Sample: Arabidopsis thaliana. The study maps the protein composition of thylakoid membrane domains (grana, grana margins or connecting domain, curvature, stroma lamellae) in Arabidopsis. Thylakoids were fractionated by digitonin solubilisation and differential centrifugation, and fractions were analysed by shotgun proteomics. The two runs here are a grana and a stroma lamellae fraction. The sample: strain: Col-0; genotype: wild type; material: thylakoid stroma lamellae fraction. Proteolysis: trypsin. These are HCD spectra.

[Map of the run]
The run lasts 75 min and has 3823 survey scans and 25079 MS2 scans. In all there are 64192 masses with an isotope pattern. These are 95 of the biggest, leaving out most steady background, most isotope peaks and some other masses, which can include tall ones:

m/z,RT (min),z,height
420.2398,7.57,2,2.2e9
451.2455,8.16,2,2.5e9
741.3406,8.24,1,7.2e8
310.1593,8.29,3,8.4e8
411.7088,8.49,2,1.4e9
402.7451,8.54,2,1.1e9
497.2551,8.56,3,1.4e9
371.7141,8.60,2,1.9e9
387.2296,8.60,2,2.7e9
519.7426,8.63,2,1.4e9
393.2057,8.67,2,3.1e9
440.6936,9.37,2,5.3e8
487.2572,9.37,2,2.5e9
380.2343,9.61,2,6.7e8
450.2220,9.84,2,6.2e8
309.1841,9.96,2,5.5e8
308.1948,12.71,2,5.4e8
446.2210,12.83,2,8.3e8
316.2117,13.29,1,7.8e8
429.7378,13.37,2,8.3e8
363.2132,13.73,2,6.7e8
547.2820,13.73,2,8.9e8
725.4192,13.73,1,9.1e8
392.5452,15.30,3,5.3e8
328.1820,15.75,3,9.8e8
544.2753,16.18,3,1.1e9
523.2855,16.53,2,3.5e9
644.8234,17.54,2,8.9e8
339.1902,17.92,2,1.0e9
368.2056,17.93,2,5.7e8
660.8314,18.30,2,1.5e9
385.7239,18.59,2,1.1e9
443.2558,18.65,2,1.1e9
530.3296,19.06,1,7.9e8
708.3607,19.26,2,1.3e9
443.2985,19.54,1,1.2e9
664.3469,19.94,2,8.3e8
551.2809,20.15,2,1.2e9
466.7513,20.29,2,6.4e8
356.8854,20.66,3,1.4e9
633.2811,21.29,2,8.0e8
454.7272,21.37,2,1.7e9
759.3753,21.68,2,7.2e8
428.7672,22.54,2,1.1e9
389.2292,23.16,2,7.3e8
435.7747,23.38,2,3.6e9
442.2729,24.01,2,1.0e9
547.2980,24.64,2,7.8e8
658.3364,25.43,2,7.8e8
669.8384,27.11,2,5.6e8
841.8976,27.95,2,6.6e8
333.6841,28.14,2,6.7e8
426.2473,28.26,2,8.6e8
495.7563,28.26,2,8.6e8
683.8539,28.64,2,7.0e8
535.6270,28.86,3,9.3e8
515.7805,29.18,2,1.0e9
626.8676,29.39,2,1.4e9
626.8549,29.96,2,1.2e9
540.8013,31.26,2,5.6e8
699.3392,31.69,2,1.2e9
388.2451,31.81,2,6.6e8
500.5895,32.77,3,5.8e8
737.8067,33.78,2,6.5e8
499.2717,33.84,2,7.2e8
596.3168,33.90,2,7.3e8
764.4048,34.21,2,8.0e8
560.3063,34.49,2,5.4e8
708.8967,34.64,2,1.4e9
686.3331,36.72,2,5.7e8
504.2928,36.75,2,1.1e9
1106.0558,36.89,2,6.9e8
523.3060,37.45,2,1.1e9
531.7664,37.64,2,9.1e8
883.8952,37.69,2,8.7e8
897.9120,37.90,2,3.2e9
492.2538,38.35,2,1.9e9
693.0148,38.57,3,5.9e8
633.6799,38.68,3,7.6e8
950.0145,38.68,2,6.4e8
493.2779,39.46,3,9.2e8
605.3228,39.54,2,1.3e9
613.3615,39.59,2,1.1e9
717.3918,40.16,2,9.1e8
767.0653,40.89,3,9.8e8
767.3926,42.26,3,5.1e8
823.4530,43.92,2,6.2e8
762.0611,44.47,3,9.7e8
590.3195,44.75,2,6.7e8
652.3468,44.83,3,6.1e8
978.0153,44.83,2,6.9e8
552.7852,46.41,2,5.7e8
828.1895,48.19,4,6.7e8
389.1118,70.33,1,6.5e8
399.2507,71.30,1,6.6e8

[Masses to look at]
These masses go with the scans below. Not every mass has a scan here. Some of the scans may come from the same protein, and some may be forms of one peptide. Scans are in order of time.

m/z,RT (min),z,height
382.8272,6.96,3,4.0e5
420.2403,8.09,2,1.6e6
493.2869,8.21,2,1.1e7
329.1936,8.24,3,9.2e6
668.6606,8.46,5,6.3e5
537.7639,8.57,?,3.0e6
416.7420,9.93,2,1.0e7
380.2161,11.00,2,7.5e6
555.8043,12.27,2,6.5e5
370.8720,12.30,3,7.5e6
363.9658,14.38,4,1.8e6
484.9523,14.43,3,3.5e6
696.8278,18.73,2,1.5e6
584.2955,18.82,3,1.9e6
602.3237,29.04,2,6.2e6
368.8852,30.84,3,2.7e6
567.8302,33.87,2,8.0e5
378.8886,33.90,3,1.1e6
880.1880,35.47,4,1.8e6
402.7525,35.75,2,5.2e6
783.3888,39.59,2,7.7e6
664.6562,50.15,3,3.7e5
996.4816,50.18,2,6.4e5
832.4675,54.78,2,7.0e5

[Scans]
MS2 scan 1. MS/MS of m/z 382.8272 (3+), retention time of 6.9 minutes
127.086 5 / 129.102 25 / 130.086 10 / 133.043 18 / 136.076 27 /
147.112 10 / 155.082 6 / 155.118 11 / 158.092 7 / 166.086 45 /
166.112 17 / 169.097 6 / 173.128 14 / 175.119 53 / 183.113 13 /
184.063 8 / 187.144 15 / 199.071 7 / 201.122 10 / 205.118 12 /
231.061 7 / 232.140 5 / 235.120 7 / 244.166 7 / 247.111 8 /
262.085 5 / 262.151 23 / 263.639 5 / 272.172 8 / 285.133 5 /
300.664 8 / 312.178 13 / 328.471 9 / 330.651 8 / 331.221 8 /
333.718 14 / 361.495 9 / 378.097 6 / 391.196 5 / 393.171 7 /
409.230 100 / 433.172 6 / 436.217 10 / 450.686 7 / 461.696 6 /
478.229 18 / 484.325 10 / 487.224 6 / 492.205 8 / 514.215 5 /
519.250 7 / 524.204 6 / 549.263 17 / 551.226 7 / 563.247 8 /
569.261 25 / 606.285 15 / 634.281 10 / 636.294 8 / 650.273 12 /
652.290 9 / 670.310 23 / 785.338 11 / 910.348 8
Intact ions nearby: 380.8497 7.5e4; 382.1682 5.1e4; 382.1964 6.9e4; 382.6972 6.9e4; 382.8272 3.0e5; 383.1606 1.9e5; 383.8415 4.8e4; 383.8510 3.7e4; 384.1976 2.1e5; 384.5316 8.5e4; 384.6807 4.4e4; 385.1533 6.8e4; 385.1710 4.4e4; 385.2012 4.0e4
What it could be:
* VM(ox)DDTC(cam)PHR | high
Ions assigned: 133.043 [immonium C(cam)], 158.092 [y1-17], 175.119 [y1], 183.113 [b2-64], 205.118 [y3^2+], 247.111 [b2], 285.133 [y4^2+], 312.178 [y2], 361.495 [parent-64^3+], 378.097 [internal M(ox)DD], 393.171 [y6^2+], 409.230 [y3], 450.686 [y7^2+], 492.205 [y8-64^2+], 514.215 [b5-64], 524.204 [y8^2+], 569.261 [y4], 652.290 [y5-18], 670.310 [y5], 785.338 [y6]

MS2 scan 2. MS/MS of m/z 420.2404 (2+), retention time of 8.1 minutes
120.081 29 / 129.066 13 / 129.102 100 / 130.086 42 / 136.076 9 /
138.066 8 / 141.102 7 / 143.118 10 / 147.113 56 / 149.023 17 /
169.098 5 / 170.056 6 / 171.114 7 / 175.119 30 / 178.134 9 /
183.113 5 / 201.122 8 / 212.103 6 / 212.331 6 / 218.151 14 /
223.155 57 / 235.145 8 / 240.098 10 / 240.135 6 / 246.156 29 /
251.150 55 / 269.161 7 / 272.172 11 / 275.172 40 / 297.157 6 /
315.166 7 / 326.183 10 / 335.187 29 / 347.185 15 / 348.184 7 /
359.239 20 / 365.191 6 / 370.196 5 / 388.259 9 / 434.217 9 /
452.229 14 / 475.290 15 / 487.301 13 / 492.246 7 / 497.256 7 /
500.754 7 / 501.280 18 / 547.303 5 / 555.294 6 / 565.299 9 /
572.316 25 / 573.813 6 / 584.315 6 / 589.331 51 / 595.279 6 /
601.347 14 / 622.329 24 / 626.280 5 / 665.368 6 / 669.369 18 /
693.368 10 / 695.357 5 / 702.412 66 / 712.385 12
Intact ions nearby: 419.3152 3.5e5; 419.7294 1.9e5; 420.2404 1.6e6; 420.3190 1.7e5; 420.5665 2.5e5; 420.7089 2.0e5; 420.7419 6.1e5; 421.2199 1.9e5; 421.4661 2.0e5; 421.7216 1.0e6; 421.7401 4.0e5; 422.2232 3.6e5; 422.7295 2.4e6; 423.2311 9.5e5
What it could be:
* HLNSIGAK | high
Ions assigned: 129.066 [internal GA], 129.102 [y1-18], 130.086 [y1-17], 143.118 [internal IG-28], 147.113 [y1], 171.114 [internal IG], 201.122 [y2-17], 218.151 [y2], 223.155 [a2], 251.150 [b2], 275.172 [y3], 297.157 [internal LNS-18], 315.166 [internal LNS], 347.185 [b7^2+], 365.191 [b3], 388.259 [y4], 434.217 [b4-18], 452.229 [b4], 475.290 [y5], 547.303 [b5-18], 565.299 [b5], 589.331 [y6], 622.329 [b6], 665.368 [a7], 693.368 [b7], 702.412 [y7]

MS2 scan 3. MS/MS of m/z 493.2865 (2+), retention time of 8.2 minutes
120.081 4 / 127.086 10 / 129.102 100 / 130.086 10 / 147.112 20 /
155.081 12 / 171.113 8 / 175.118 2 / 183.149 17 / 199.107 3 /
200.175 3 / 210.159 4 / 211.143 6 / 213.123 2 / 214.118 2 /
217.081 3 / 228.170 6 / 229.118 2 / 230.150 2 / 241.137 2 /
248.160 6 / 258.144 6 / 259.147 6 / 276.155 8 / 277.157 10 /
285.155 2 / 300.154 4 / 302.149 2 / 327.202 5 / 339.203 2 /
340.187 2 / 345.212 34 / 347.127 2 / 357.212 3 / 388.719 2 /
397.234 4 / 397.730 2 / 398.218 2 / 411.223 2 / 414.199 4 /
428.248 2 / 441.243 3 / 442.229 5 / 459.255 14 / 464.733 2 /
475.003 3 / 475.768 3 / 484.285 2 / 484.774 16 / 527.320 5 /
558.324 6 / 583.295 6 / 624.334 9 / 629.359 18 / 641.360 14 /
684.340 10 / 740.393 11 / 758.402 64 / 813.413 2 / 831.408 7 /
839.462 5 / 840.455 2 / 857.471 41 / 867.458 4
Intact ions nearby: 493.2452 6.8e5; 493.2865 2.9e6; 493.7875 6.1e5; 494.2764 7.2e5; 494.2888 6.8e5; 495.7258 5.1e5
What it could be:
* KVEAVNPTK | high
Ions assigned: 129.102 [y1-18], 130.086 [y1-17], 147.112 [y1], 171.113 [internal AV], 199.107 [internal PT], 200.175 [a2], 210.159 [b2-18], 211.143 [b2-17], 214.118 [internal VN], 228.170 [b2], 229.118 [internal VE], 230.150 [y2-18], 248.160 [y2], 285.155 [internal AVN], 300.154 [internal VEA], 327.202 [y3-18], 339.203 [b3-18], 340.187 [b3-17], 345.212 [y3], 357.212 [b3], 411.223 [b4-17], 414.199 [internal EAVN], 428.248 [b4], 441.243 [y4-18], 442.229 [y4-17], 459.255 [y4], 484.285 [parent-18^2+], 484.774 [parent-17^2+], 527.320 [b5], 558.324 [y5], 624.334 [b6-17], 629.359 [y6], 641.360 [b6], 740.393 [y7-18], 758.402 [y7], 839.462 [b8], 857.471 [y8]

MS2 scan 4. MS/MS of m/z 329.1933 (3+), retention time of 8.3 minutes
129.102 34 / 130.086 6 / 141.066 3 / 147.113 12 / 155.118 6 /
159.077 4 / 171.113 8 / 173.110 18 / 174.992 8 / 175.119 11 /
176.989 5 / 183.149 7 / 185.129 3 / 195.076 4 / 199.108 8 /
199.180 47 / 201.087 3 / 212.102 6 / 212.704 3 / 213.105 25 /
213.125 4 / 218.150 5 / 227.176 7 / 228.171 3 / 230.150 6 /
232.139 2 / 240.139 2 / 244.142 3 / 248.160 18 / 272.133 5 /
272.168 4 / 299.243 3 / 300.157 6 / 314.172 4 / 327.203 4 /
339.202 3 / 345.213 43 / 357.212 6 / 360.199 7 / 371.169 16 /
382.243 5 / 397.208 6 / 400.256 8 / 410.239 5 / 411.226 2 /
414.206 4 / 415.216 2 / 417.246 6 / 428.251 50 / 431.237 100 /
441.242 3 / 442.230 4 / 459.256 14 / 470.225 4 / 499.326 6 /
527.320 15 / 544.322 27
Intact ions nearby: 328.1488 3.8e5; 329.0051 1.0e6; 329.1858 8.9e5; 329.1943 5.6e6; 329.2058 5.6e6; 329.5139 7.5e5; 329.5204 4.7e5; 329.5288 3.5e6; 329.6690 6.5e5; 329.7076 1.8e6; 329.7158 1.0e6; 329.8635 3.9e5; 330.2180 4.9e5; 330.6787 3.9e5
Same neutral mass as scan 3, at another charge and at about the same time. Shared peaks include scan 3's b2, b3, b4, b5, y1, y2, y3 and y4.
What it could be:
* KVEAVNPTK | high
Ions assigned: 129.102 [y1-18], 130.086 [y1-17], 147.113 [y1], 173.110 [y3^2+], 228.171 [b2], 230.150 [y2-18], 248.160 [y2], 300.157 [internal VEA], 327.203 [y3-18], 339.202 [b3-18], 345.213 [y3], 357.212 [b3], 400.256 [a4], 410.239 [b4-18], 411.226 [b4-17], 428.251 [b4], 441.242 [y4-18], 442.230 [y4-17], 459.256 [y4], 499.326 [a5], 527.320 [b5]

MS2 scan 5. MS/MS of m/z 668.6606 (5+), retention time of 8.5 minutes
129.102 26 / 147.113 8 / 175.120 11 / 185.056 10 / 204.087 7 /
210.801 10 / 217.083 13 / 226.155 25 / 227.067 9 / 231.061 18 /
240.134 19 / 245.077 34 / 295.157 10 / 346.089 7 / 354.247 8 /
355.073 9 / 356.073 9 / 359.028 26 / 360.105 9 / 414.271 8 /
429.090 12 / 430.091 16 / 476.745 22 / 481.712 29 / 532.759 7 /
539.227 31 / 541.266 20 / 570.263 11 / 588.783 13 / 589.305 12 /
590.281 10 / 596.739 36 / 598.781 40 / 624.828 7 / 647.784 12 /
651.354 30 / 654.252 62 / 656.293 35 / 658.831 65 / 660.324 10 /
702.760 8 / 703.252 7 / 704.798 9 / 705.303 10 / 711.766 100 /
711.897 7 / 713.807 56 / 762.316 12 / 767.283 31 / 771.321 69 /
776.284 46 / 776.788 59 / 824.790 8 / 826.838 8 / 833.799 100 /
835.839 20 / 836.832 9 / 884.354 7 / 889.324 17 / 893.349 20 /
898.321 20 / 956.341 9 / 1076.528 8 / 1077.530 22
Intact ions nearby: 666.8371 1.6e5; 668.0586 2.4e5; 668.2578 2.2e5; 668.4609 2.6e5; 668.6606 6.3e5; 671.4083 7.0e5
What it could be:
* KPKPGNQSDEDDDDEDEDDDDEEDERER via the M+3 peak | high
Ions assigned: 175.120 [y1], 217.083 [internal DE-28], 226.155 [b2], 227.067 [internal DE-18], 231.061 [internal DD], 245.077 [internal DE], 295.157 [y4^2+], 346.089 [internal DDD], 354.247 [b3], 360.105 [internal DED], 476.745 [b9^2+], 481.712 [y7^2+], 539.227 [y8^2+], 541.266 [b10^2+], 589.305 [y4], 596.739 [y9^2+], 598.781 [b11^2+], 647.784 [b12-17^2+], 654.252 [y10^2+], 656.293 [b12^2+], 702.760 [y11-18^2+], 703.252 [y11-17^2+], 704.798 [b13-18^2+], 705.303 [b13-18^2+ isotope], 711.766 [y11^2+], 713.807 [b13^2+], 762.316 [b14-18^2+], 767.283 [y12-18^2+], 771.321 [b14^2+], 776.284 [y12^2+], 776.788 [y12^2+ isotope], 824.790 [y13-18^2+], 826.838 [b15-18^2+], 833.799 [y13^2+], 835.839 [b15^2+], 884.354 [b16-18^2+], 889.324 [y14-18^2+], 893.349 [b16^2+], 898.321 [y14^2+]

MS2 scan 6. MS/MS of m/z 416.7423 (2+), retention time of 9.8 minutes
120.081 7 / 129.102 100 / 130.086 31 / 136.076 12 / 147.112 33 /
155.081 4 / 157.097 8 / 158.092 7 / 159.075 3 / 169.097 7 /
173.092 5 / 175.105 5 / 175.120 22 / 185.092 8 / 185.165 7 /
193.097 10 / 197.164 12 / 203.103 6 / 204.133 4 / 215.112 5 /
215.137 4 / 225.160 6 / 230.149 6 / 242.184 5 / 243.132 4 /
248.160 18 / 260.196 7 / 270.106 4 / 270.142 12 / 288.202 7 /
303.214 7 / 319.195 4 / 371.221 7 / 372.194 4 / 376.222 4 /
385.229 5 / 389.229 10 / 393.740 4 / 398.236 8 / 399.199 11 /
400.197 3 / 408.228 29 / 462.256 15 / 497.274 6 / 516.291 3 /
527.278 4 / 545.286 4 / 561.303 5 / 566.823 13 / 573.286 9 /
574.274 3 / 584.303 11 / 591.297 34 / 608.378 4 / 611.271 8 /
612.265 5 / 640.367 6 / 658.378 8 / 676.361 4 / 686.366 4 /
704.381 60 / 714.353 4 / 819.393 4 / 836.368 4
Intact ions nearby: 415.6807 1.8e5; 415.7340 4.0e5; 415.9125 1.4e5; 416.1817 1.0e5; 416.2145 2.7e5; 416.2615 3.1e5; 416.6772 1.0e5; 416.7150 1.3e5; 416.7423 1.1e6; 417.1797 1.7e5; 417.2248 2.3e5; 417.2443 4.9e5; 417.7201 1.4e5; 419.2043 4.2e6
What it could be:
* KLEISDK | low
* KLDSELK | very low
The evidence is split between these peptides.
Ions assigned (best match): 129.102 [y1-18], 130.086 [y1-17], 147.112 [y1], 225.160 [b2-17], 242.184 [b2], 408.228 [parent-17^2+], 462.256 [y4], 573.286 [y5-18], 574.274 [y5-17], 591.297 [y5], 658.378 [a6], 686.366 [b6], 704.381 [y6]

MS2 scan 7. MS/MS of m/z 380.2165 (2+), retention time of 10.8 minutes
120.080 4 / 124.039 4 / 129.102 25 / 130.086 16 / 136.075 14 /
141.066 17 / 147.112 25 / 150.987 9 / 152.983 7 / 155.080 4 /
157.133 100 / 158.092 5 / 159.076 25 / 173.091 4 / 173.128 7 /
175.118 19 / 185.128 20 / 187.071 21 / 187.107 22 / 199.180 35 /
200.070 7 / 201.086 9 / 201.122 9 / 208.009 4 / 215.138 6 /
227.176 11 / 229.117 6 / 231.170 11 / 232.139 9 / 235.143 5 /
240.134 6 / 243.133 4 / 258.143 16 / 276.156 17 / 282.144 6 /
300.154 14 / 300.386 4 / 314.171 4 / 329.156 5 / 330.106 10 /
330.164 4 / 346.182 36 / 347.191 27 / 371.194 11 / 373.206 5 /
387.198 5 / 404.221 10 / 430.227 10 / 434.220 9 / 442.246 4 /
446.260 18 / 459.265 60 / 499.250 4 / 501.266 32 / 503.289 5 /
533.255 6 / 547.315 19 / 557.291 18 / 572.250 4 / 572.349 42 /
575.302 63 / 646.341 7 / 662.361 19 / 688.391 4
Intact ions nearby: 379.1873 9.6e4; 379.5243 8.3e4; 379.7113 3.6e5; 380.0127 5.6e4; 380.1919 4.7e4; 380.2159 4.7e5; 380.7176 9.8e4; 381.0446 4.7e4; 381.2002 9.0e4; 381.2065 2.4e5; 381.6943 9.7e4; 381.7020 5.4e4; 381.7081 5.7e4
What it could be:
* AIEVAEK | high
Ions assigned: 129.102 [y1-18], 130.086 [y1-17], 147.112 [y1], 157.133 [a2], 185.128 [b2], 258.143 [y2-18], 276.156 [y2], 282.144 [internal EVA-18], 300.154 [internal EVA], 314.171 [b3], 330.164 [y3-17], 347.191 [y3], 446.260 [y4], 557.291 [y5-18], 575.302 [y5], 688.391 [y6]

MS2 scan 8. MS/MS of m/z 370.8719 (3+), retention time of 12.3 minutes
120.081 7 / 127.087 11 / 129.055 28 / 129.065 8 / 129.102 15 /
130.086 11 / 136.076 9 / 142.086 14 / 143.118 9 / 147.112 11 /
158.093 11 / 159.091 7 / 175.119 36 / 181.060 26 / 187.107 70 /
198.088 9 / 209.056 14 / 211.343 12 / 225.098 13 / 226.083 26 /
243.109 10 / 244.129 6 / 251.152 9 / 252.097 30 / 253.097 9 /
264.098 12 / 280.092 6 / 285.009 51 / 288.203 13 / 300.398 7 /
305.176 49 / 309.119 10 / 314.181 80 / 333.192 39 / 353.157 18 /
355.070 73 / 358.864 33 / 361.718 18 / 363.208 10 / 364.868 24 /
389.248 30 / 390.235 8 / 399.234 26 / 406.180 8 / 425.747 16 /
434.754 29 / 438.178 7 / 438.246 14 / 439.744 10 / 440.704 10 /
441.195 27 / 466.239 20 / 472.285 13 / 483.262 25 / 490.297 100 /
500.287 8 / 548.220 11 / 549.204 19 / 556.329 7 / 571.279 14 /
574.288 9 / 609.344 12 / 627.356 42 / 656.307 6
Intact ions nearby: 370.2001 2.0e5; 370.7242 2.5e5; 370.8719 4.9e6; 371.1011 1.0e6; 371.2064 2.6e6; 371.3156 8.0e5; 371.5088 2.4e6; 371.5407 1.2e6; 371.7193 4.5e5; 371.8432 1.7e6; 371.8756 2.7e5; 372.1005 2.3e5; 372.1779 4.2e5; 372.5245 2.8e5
What it could be:
* QNAGIHTTIR | high
Ions assigned: 129.065 [internal AG], 158.093 [y1-17], 175.119 [y1], 225.098 [b2-18], 226.083 [b2-17], 243.109 [b2], 251.152 [internal IH], 288.203 [y2], 305.176 [y5-18^2+], 314.181 [y5^2+], 353.157 [b4-18], 361.718 [y6-18^2+], 364.868 [parent-18^3+], 389.248 [y3], 399.234 [y7^2+], 425.747 [y8-18^2+], 434.754 [y8^2+], 466.239 [b5-18], 472.285 [y4-18], 483.262 [y9-17^2+], 490.297 [y4], 609.344 [y5-18], 627.356 [y5]

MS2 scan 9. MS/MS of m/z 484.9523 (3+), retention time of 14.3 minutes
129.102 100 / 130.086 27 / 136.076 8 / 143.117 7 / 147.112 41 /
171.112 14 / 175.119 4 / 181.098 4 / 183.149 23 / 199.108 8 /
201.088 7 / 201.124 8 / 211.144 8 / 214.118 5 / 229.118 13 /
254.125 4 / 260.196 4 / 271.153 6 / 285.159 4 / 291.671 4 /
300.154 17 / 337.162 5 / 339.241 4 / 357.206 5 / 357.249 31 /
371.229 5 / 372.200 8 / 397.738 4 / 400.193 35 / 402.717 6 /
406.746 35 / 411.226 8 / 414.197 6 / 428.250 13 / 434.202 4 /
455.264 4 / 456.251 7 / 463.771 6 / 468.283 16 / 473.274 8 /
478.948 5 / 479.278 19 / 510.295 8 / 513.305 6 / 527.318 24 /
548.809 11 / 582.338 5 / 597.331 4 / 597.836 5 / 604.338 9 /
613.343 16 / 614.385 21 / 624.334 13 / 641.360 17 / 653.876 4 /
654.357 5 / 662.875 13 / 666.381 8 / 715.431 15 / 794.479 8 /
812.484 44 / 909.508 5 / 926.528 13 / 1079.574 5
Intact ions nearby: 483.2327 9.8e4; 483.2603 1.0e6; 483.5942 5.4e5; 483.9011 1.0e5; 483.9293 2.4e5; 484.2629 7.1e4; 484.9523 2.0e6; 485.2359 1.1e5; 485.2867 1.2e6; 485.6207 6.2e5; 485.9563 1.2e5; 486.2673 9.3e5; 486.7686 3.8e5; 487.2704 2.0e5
Compared with scan 3, this peptide measures about 467.28 Da heavier. Shared peaks include that scan's b4, b5, b6 and y1. Shifted by that mass: scan 3's y2 to 715.431 (y6 here), y3 to 812.484 (y7 here), y4 to 926.528 (y8 here).
What it could be:
* KVEAVNPTKEPLK | high
Ions assigned: 129.102 [y1-18], 130.086 [y1-17], 143.117 [internal AV-28], 147.112 [y1], 171.112 [internal AV], 181.098 [internal PT-18], 199.108 [internal PT], 201.088 [internal EA], 201.124 [internal VE-28], 211.144 [b2-17], 214.118 [internal VN], 229.118 [internal VE], 260.196 [y2], 300.154 [internal VEA], 339.241 [y3-18], 357.249 [y3], 397.738 [y7-18^2+], 406.746 [y7^2+], 411.226 [b4-17], 414.197 [internal EAVN], 428.250 [b4], 463.771 [y8^2+], 468.283 [y4-18], 478.948 [parent-18^3+], 479.278 [parent-17^3+], 510.295 [b5-17], 513.305 [y9^2+], 527.318 [b5], 597.331 [b11^2+], 597.836 [b11^2+ isotope], 604.338 [y11-18^2+], 613.343 [y11^2+], 614.385 [y5], 624.334 [b6-17], 641.360 [b6], 653.876 [b12^2+], 654.357 [y12-17^2+], 662.875 [y12^2+], 666.381 [internal PTKEPL], 715.431 [y6], 794.479 [y7-18], 812.484 [y7], 909.508 [y8-17], 926.528 [y8], 1079.574 [b10-17]

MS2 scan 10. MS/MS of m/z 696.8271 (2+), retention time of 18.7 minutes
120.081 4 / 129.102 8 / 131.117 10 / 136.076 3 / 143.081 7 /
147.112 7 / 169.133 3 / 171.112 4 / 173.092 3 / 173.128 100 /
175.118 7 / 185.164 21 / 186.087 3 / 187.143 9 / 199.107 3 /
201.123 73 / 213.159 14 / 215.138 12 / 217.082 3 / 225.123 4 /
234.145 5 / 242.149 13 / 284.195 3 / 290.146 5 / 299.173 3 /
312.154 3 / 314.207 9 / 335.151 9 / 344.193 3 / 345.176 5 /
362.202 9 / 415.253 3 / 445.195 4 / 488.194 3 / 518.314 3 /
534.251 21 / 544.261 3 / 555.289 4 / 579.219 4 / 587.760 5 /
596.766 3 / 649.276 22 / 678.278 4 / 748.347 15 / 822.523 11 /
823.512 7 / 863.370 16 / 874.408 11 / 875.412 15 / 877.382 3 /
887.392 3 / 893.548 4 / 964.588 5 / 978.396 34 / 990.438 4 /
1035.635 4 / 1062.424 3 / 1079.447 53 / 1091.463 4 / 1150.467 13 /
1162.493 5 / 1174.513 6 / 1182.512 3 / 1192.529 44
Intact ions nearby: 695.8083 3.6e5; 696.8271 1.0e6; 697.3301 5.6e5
What it could be:
* TVLTDDVDGDQSK | high
Ions assigned: 129.102 [y1-18], 147.112 [y1], 173.128 [a2], 185.164 [internal VL-28], 187.143 [internal LT-28], 201.123 [b2], 213.159 [internal VL], 215.138 [internal LT], 217.082 [internal TD], 234.145 [y2], 314.207 [b3], 344.193 [y3-18], 345.176 [y3-17], 362.202 [y3], 415.253 [b4], 534.251 [y5], 587.760 [y11-18^2+], 596.766 [y11^2+], 649.276 [y6], 748.347 [y7], 863.370 [y8], 978.396 [y9], 1062.424 [y10-17], 1079.447 [y10], 1174.513 [y11-18], 1192.529 [y11]

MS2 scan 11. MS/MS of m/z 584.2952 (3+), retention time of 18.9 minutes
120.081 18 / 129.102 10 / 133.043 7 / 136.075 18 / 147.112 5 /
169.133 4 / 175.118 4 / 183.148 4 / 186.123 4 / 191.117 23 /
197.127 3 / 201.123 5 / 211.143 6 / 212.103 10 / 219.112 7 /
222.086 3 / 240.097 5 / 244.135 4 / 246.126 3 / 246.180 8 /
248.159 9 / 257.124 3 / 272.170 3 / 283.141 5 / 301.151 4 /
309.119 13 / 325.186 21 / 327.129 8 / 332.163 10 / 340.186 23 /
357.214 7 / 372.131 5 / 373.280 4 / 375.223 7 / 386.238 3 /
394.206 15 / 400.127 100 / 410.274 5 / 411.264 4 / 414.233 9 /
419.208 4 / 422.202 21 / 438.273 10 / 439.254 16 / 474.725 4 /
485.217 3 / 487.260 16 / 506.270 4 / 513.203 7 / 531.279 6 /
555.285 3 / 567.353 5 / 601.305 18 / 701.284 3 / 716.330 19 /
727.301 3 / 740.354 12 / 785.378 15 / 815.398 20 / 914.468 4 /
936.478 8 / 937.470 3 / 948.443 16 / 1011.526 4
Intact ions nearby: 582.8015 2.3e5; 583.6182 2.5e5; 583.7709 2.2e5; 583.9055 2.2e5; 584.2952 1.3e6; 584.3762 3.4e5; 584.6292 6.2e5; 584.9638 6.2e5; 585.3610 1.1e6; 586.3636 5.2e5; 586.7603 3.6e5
What it could be:
* GKDIPNDPVVDNPNTR | high
Ions assigned: 175.118 [y1], 186.123 [b2], 244.135 [y4^2+], 283.141 [b3-18], 301.151 [b3], 325.186 [internal IPN], 327.129 [internal PND], 357.214 [internal KDI], 386.238 [a4], 414.233 [b4], 419.208 [b8^2+], 487.260 [y4], 506.270 [y9^2+], 601.305 [y5], 716.330 [y6], 740.354 [b7], 815.398 [y7], 914.468 [y8], 936.478 [b9], 1011.526 [y9]

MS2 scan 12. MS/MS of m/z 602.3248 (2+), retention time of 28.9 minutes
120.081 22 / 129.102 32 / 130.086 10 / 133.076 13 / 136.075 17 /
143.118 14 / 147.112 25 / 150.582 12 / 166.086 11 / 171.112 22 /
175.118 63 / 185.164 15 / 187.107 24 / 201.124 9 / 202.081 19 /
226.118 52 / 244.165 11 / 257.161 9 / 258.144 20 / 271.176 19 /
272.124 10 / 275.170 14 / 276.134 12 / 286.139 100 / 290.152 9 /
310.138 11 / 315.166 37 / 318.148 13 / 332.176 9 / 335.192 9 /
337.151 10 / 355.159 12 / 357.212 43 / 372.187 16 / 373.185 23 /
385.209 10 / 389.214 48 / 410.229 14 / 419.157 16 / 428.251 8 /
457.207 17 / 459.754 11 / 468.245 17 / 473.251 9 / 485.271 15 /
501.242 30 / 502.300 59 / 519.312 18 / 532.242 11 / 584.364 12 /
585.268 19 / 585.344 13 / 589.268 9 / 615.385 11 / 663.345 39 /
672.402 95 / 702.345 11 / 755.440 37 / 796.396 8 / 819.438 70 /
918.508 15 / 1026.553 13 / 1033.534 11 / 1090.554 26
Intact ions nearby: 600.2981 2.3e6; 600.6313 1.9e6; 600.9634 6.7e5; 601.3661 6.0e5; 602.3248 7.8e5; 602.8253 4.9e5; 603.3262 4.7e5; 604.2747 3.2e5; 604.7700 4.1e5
What it could be:
* LGDVM(ox)GILNQK | high
Ions assigned: 129.102 [y1-18], 130.086 [y1-17], 143.118 [a2], 147.112 [y1], 171.112 [b2], 257.161 [y2-18], 258.144 [a3], 272.124 [internal GDV], 275.170 [y2], 286.139 [b3], 318.148 [internal M(ox)GI], 357.212 [a4], 372.187 [y3-17], 385.209 [b4], 389.214 [y3], 410.229 [y7^2+], 419.157 [internal GDVM(ox)], 459.754 [y8^2+], 468.245 [b5-64], 485.271 [y4-17], 502.300 [y4], 532.242 [b5], 589.268 [b6], 615.385 [y5], 672.402 [y6], 702.345 [b7], 755.440 [y7-64], 819.438 [y7], 918.508 [y8], 1026.553 [y10-64], 1033.534 [y9], 1090.554 [y10]

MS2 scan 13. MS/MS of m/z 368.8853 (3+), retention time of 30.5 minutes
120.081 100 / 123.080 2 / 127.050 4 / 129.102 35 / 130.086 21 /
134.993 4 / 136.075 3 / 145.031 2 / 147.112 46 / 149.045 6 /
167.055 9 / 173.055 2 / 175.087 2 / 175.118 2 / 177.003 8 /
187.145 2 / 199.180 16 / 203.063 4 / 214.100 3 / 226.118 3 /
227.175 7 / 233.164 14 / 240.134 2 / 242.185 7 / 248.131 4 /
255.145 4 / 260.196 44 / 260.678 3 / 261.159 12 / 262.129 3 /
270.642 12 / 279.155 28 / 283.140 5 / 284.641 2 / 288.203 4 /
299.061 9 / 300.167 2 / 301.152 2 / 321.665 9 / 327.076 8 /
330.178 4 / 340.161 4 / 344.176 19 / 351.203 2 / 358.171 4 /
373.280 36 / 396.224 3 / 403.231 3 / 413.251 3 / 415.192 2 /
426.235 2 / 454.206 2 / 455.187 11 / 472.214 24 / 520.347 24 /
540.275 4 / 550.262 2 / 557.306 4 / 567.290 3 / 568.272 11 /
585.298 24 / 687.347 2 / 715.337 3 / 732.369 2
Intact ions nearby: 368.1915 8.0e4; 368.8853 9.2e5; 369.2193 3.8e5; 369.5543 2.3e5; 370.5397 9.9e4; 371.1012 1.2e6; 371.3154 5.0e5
What it could be:
* GDKGNLFILK | high
Ions assigned: 120.081 [immonium F], 129.102 [y1-18], 130.086 [y1-17], 147.112 [y1], 173.055 [b2], 187.145 [y3^2+], 199.180 [internal IL-28], 227.175 [internal IL], 233.164 [internal LF-28], 242.185 [y2-18], 260.196 [y2], 260.678 [y4^2+], 261.159 [internal LF], 283.140 [b3-18], 284.641 [b6-17^2+], 300.167 [internal KGN], 301.152 [b3], 330.178 [a4], 340.161 [b4-18], 358.171 [b4], 373.280 [y3], 413.251 [internal KGNL], 415.192 [internal DKGN], 454.206 [b5-18], 455.187 [b5-17], 472.214 [b5], 520.347 [y4], 557.306 [a6], 567.290 [b6-18], 568.272 [b6-17], 585.298 [b6], 715.337 [b7-17], 732.369 [b7]

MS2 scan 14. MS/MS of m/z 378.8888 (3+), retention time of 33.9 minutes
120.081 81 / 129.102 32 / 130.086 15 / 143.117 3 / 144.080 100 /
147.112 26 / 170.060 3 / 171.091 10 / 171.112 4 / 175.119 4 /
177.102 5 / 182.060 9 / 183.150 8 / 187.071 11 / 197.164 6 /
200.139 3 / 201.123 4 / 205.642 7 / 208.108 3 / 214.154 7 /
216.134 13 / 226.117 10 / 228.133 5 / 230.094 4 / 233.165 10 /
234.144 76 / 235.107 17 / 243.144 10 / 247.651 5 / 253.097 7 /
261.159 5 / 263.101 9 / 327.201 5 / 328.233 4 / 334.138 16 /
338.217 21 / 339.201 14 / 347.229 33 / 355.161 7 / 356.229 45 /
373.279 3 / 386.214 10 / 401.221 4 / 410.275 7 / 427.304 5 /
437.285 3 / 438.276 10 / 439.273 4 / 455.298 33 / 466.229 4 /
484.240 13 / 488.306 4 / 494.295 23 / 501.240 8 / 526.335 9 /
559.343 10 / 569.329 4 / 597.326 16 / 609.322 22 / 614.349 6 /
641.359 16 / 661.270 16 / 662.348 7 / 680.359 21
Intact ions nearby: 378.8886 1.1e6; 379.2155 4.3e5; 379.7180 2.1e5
What it could be:
* KNLVADFISK | high
Ions assigned: 120.081 [immonium F], 129.102 [y1-18], 130.086 [y1-17], 143.117 [internal VA-28], 147.112 [y1], 171.112 [internal VA], 187.071 [internal AD], 200.139 [internal NL-28], 201.123 [internal IS], 216.134 [y2-18], 226.117 [b2-17], 228.133 [internal NL], 233.165 [internal FI-28], 234.144 [y2], 235.107 [internal DF-28], 243.144 [b2], 247.651 [y4^2+], 261.159 [internal FI], 263.101 [internal DF], 327.201 [internal NLV], 328.233 [a3], 334.138 [internal ADF], 338.217 [b3-18], 339.201 [b3-17], 347.229 [y3], 356.229 [b3], 427.304 [a4], 437.285 [b4-18], 455.298 [b4], 494.295 [y4], 526.335 [b5], 609.322 [y5], 641.359 [b6], 662.348 [y6-18], 680.359 [y6]

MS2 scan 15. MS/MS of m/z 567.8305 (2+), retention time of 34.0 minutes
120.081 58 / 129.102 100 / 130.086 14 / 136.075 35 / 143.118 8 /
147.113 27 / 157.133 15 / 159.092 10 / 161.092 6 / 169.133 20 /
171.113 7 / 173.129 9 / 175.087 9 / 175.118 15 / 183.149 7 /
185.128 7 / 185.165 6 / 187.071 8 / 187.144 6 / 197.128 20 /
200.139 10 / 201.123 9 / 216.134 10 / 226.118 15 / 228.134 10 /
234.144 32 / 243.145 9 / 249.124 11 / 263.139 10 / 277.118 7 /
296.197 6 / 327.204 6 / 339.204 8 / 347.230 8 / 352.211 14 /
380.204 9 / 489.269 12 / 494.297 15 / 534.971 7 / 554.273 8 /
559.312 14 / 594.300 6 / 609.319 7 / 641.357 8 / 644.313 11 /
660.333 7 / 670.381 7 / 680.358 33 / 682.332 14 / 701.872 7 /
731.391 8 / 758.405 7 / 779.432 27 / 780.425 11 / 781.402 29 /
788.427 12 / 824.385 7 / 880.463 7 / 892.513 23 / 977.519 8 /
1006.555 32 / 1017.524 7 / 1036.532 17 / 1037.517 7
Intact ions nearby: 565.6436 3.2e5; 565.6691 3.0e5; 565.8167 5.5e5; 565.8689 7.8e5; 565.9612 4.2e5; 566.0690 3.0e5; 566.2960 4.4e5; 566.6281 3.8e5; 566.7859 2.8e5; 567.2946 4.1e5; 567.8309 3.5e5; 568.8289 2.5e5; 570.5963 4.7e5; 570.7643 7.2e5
Same neutral mass as scan 14, at another charge and at about the same time. Shared peaks include that scan's b2, b6, y1, y2, y3, y4, y5 and y6.
What it could be:
* KNLVADFISK | high
Ions assigned: 120.081 [immonium F], 129.102 [y1-18], 130.086 [y1-17], 147.113 [y1], 216.134 [y2-18], 226.118 [b2-17], 234.144 [y2], 243.145 [b2], 327.204 [internal NLV], 339.204 [b3-17], 347.230 [y3], 494.297 [y4], 559.312 [parent-17^2+], 609.319 [y5], 641.357 [b6], 680.358 [y6], 779.432 [y7], 788.427 [b7], 892.513 [y8], 1006.555 [y9]

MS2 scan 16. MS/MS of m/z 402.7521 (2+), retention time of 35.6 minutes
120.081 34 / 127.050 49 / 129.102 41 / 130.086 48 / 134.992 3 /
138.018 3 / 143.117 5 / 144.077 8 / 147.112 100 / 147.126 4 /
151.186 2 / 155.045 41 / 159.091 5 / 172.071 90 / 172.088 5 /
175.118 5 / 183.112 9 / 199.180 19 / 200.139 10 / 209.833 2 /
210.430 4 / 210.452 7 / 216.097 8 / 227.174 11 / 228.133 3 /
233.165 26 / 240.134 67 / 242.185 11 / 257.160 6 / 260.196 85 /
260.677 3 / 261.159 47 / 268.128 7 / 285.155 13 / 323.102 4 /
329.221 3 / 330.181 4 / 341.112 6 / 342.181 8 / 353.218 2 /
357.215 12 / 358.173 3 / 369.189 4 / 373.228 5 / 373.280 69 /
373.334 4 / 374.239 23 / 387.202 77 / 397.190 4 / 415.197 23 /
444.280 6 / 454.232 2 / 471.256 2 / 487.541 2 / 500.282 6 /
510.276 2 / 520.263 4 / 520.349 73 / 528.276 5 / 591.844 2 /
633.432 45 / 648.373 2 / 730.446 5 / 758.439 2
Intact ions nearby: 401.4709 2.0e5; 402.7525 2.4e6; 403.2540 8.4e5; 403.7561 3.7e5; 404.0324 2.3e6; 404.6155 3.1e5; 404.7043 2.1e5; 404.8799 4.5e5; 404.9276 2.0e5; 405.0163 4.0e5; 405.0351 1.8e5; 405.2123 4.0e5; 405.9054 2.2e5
Compared with scan 13, this peptide measures about 300.14 Da lighter. Shared peaks include scan 13's y1, y2, y3, y4 and y4^2+. Moved by the same mass: that scan's b5 to 172.071 (b2 here), b6 to 285.155 (b3 here).
What it could be:
* GNLFILK | high
Ions assigned: 120.081 [immonium F], 129.102 [y1-18], 130.086 [y1-17], 144.077 [a2], 147.112 [y1], 155.045 [b2-17], 172.071 [b2], 199.180 [internal IL-28], 200.139 [internal NL-28], 227.174 [internal IL], 228.133 [internal NL], 233.165 [internal LF-28], 242.185 [y2-18], 257.160 [a3], 260.196 [y2], 260.677 [y4^2+], 261.159 [internal LF], 268.128 [b3-17], 285.155 [b3], 373.280 [y3], 374.239 [y6^2+], 415.197 [b4-17], 520.349 [y4], 528.276 [b5-17], 633.432 [y5], 730.446 [y6-17]

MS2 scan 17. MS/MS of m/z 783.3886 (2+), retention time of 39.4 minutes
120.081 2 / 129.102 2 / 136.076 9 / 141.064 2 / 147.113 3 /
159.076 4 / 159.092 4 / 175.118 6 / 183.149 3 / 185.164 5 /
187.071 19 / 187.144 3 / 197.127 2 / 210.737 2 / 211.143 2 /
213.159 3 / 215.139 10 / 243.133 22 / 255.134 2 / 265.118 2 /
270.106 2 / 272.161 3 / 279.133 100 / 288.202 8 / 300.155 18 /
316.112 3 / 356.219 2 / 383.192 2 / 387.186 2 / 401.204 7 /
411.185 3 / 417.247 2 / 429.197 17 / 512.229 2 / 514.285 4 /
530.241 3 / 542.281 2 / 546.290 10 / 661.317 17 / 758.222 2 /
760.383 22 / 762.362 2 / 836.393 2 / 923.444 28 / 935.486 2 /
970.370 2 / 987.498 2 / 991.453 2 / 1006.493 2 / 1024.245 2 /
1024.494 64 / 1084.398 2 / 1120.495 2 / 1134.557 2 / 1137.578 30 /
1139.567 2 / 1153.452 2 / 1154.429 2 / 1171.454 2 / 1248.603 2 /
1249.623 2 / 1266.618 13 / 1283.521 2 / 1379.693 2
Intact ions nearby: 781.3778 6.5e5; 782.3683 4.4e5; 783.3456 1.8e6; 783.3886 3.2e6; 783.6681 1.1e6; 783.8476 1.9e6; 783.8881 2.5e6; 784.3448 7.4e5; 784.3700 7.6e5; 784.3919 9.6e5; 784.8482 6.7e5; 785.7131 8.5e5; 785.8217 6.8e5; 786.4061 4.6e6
What it could be:
* GELEITYVDEELR | high
Ions assigned: 136.076 [immonium Y], 159.076 [a2], 175.118 [y1], 187.071 [b2], 187.144 [internal IT-28], 197.127 [internal IT-18], 215.139 [internal IT], 243.133 [internal EL], 265.118 [internal TY], 272.161 [a3], 288.202 [y2], 300.155 [b3], 356.219 [internal LEI], 401.204 [a4], 411.185 [b4-18], 417.247 [y3], 429.197 [b4], 514.285 [a5], 542.281 [b5], 546.290 [y4], 661.317 [y5], 760.383 [y6], 923.444 [y7], 1024.494 [y8], 1137.578 [y9], 1248.603 [y10-18], 1266.618 [y10], 1379.693 [y11]

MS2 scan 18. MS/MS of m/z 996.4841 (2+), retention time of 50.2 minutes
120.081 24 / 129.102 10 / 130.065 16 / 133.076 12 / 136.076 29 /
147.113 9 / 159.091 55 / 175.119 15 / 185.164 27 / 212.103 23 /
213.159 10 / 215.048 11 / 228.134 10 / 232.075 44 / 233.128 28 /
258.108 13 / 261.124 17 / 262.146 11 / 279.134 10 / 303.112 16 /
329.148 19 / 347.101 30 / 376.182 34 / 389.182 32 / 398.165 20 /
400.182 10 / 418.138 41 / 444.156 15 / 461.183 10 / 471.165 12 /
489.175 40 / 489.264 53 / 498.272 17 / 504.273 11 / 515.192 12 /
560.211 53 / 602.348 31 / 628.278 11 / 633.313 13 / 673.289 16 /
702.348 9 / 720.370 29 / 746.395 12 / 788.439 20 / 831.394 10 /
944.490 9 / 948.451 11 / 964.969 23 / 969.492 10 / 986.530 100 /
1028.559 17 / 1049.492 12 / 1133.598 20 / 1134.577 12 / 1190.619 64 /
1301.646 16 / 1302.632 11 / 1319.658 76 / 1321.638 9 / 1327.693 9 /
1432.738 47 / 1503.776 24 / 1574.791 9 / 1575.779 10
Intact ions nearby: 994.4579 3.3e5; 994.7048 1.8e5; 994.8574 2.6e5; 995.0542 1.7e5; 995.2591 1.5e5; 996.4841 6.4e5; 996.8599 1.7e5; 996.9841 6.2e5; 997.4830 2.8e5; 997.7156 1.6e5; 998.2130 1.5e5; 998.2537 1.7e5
What it could be:
* AC(cam)ADAAIEGFPTWIINDK | high
Ions assigned: 120.081 [immonium F], 129.102 [y1-18], 147.113 [y1], 159.091 [immonium W], 228.134 [internal IN], 232.075 [b2], 258.108 [internal ADA], 303.112 [b3], 347.101 [internal C(cam)AD], 376.182 [y3], 418.138 [b4], 461.183 [a5], 471.165 [b5-18], 489.175 [b5], 489.264 [y4], 498.272 [internal PTWI], 560.211 [b6], 602.348 [y5], 673.289 [b7], 788.439 [y6], 969.492 [y8-17], 986.530 [y8], 1133.598 [y9], 1190.619 [y10], 1301.646 [y11-18], 1302.632 [y11-17], 1319.658 [y11], 1432.738 [y12], 1503.776 [y13]

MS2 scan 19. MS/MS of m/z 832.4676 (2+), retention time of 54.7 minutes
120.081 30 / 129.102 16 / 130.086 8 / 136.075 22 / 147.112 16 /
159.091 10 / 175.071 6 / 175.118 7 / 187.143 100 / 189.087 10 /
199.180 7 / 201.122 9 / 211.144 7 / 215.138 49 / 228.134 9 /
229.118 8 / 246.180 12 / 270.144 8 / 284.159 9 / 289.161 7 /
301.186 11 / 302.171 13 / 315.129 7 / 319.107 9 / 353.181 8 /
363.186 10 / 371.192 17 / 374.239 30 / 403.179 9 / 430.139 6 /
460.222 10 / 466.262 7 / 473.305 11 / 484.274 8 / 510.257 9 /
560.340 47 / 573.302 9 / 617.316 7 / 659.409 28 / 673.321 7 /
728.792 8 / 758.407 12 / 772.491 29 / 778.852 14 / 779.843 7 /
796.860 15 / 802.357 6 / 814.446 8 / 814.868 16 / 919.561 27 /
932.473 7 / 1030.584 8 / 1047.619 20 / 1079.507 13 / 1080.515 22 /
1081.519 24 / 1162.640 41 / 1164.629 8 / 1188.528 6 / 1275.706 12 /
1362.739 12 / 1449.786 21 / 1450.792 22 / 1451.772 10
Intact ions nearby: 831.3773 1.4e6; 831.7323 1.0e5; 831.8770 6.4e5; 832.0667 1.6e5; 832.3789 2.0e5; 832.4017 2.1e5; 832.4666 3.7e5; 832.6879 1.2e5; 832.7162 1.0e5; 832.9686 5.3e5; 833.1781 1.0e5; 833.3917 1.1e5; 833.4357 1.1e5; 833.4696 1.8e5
What it could be:
* TLSSLDQFLVSVGAVK | high
Ions assigned: 120.081 [immonium F], 129.102 [y1-18], 130.086 [y1-17], 147.112 [y1], 175.071 [internal SS], 187.143 [a2], 201.122 [internal LS], 215.138 [b2], 228.134 [internal VGA], 229.118 [internal LD], 246.180 [y2], 284.159 [b3-18], 302.171 [b3], 371.192 [b4-18], 374.239 [y4], 403.179 [internal SSLD], 473.305 [y5], 484.274 [b5-18], 560.340 [y6], 617.316 [b6], 659.409 [y7], 772.491 [y8], 919.561 [y9], 1030.584 [y10-17], 1047.619 [y10], 1162.640 [y11], 1275.706 [y12], 1362.739 [y13], 1449.786 [y14], 1450.792 [y14 isotope]

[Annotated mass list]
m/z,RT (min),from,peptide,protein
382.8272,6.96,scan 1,VM(ox)DDTC(cam)PHR,PTC52
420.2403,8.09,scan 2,HLNSIGAK,LTO1
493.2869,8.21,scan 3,KVEAVNPTK,PAP4 (or a close relative)
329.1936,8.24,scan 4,KVEAVNPTK,PAP4 (or a close relative)
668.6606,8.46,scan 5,KPKPGNQSDEDDDDEDEDDDDEEDERER via the M+3 peak,PAM68
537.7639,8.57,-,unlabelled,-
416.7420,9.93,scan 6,KLEISDK (uncertain),-
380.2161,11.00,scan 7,AIEVAEK,At4g17560 (or a close relative)
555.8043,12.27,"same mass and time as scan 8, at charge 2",QNAGIHTTIR,At4g17560 (or a close relative)
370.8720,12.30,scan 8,QNAGIHTTIR,At4g17560 (or a close relative)
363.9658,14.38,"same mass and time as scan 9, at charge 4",KVEAVNPTKEPLK,PAP4 (or a close relative)
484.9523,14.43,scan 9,KVEAVNPTKEPLK,PAP4 (or a close relative)
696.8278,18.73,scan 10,TVLTDDVDGDQSK,hypothetical protein (A0A7G2EEM9)
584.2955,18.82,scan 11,GKDIPNDPVVDNPNTR,hypothetical protein (A0A7G2EEM9)
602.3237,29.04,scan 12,LGDVM(ox)GILNQK,At4g17560
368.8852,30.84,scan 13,GDKGNLFILK,PAP4
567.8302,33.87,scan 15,KNLVADFISK,CCB4
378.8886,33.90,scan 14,KNLVADFISK,CCB4
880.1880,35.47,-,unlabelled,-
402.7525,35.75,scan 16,GNLFILK,PAP4
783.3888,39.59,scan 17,GELEITYVDEELR,PAP4 (or a close relative)
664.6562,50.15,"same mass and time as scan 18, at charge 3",AC(cam)ADAAIEGFPTWIINDK,LTO1
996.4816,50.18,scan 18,AC(cam)ADAAIEGFPTWIINDK,LTO1
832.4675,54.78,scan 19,TLSSLDQFLVSVGAVK,hypothetical protein (A0A7G2EEM9)

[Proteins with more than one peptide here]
- Scans 2 and 18: 2 peptides of Thiol-disulfide oxidoreductase LTO1 (LTO1, Q8L540). These scans cover residues 279-286 and 330-347 of its 376 residues.
- Scans 3, 4, 9, 13, 16 and 17: 5 peptides of Probable plastid-lipid-associated protein 4, chloroplastic (PAP4, Q9LU85). These scans cover residues 105-117, 207-219 and 223-232 of its 242 residues. 3 of the peptides could also come from a close relative.
- Scans 7, 8 and 12: 3 peptides of Large ribosomal subunit protein bL19cz (At4g17560, Q8W463). These scans cover residues 111-128 and 165-174 of its 225 residues. 2 of the peptides could also come from a close relative.
- Scans 10, 11 and 19: 3 peptides of hypothetical protein (AT9943_LOCUS9770, A0A7G2EEM9). These scans cover residues 61-73, 290-305 and 431-446 of its 515 residues.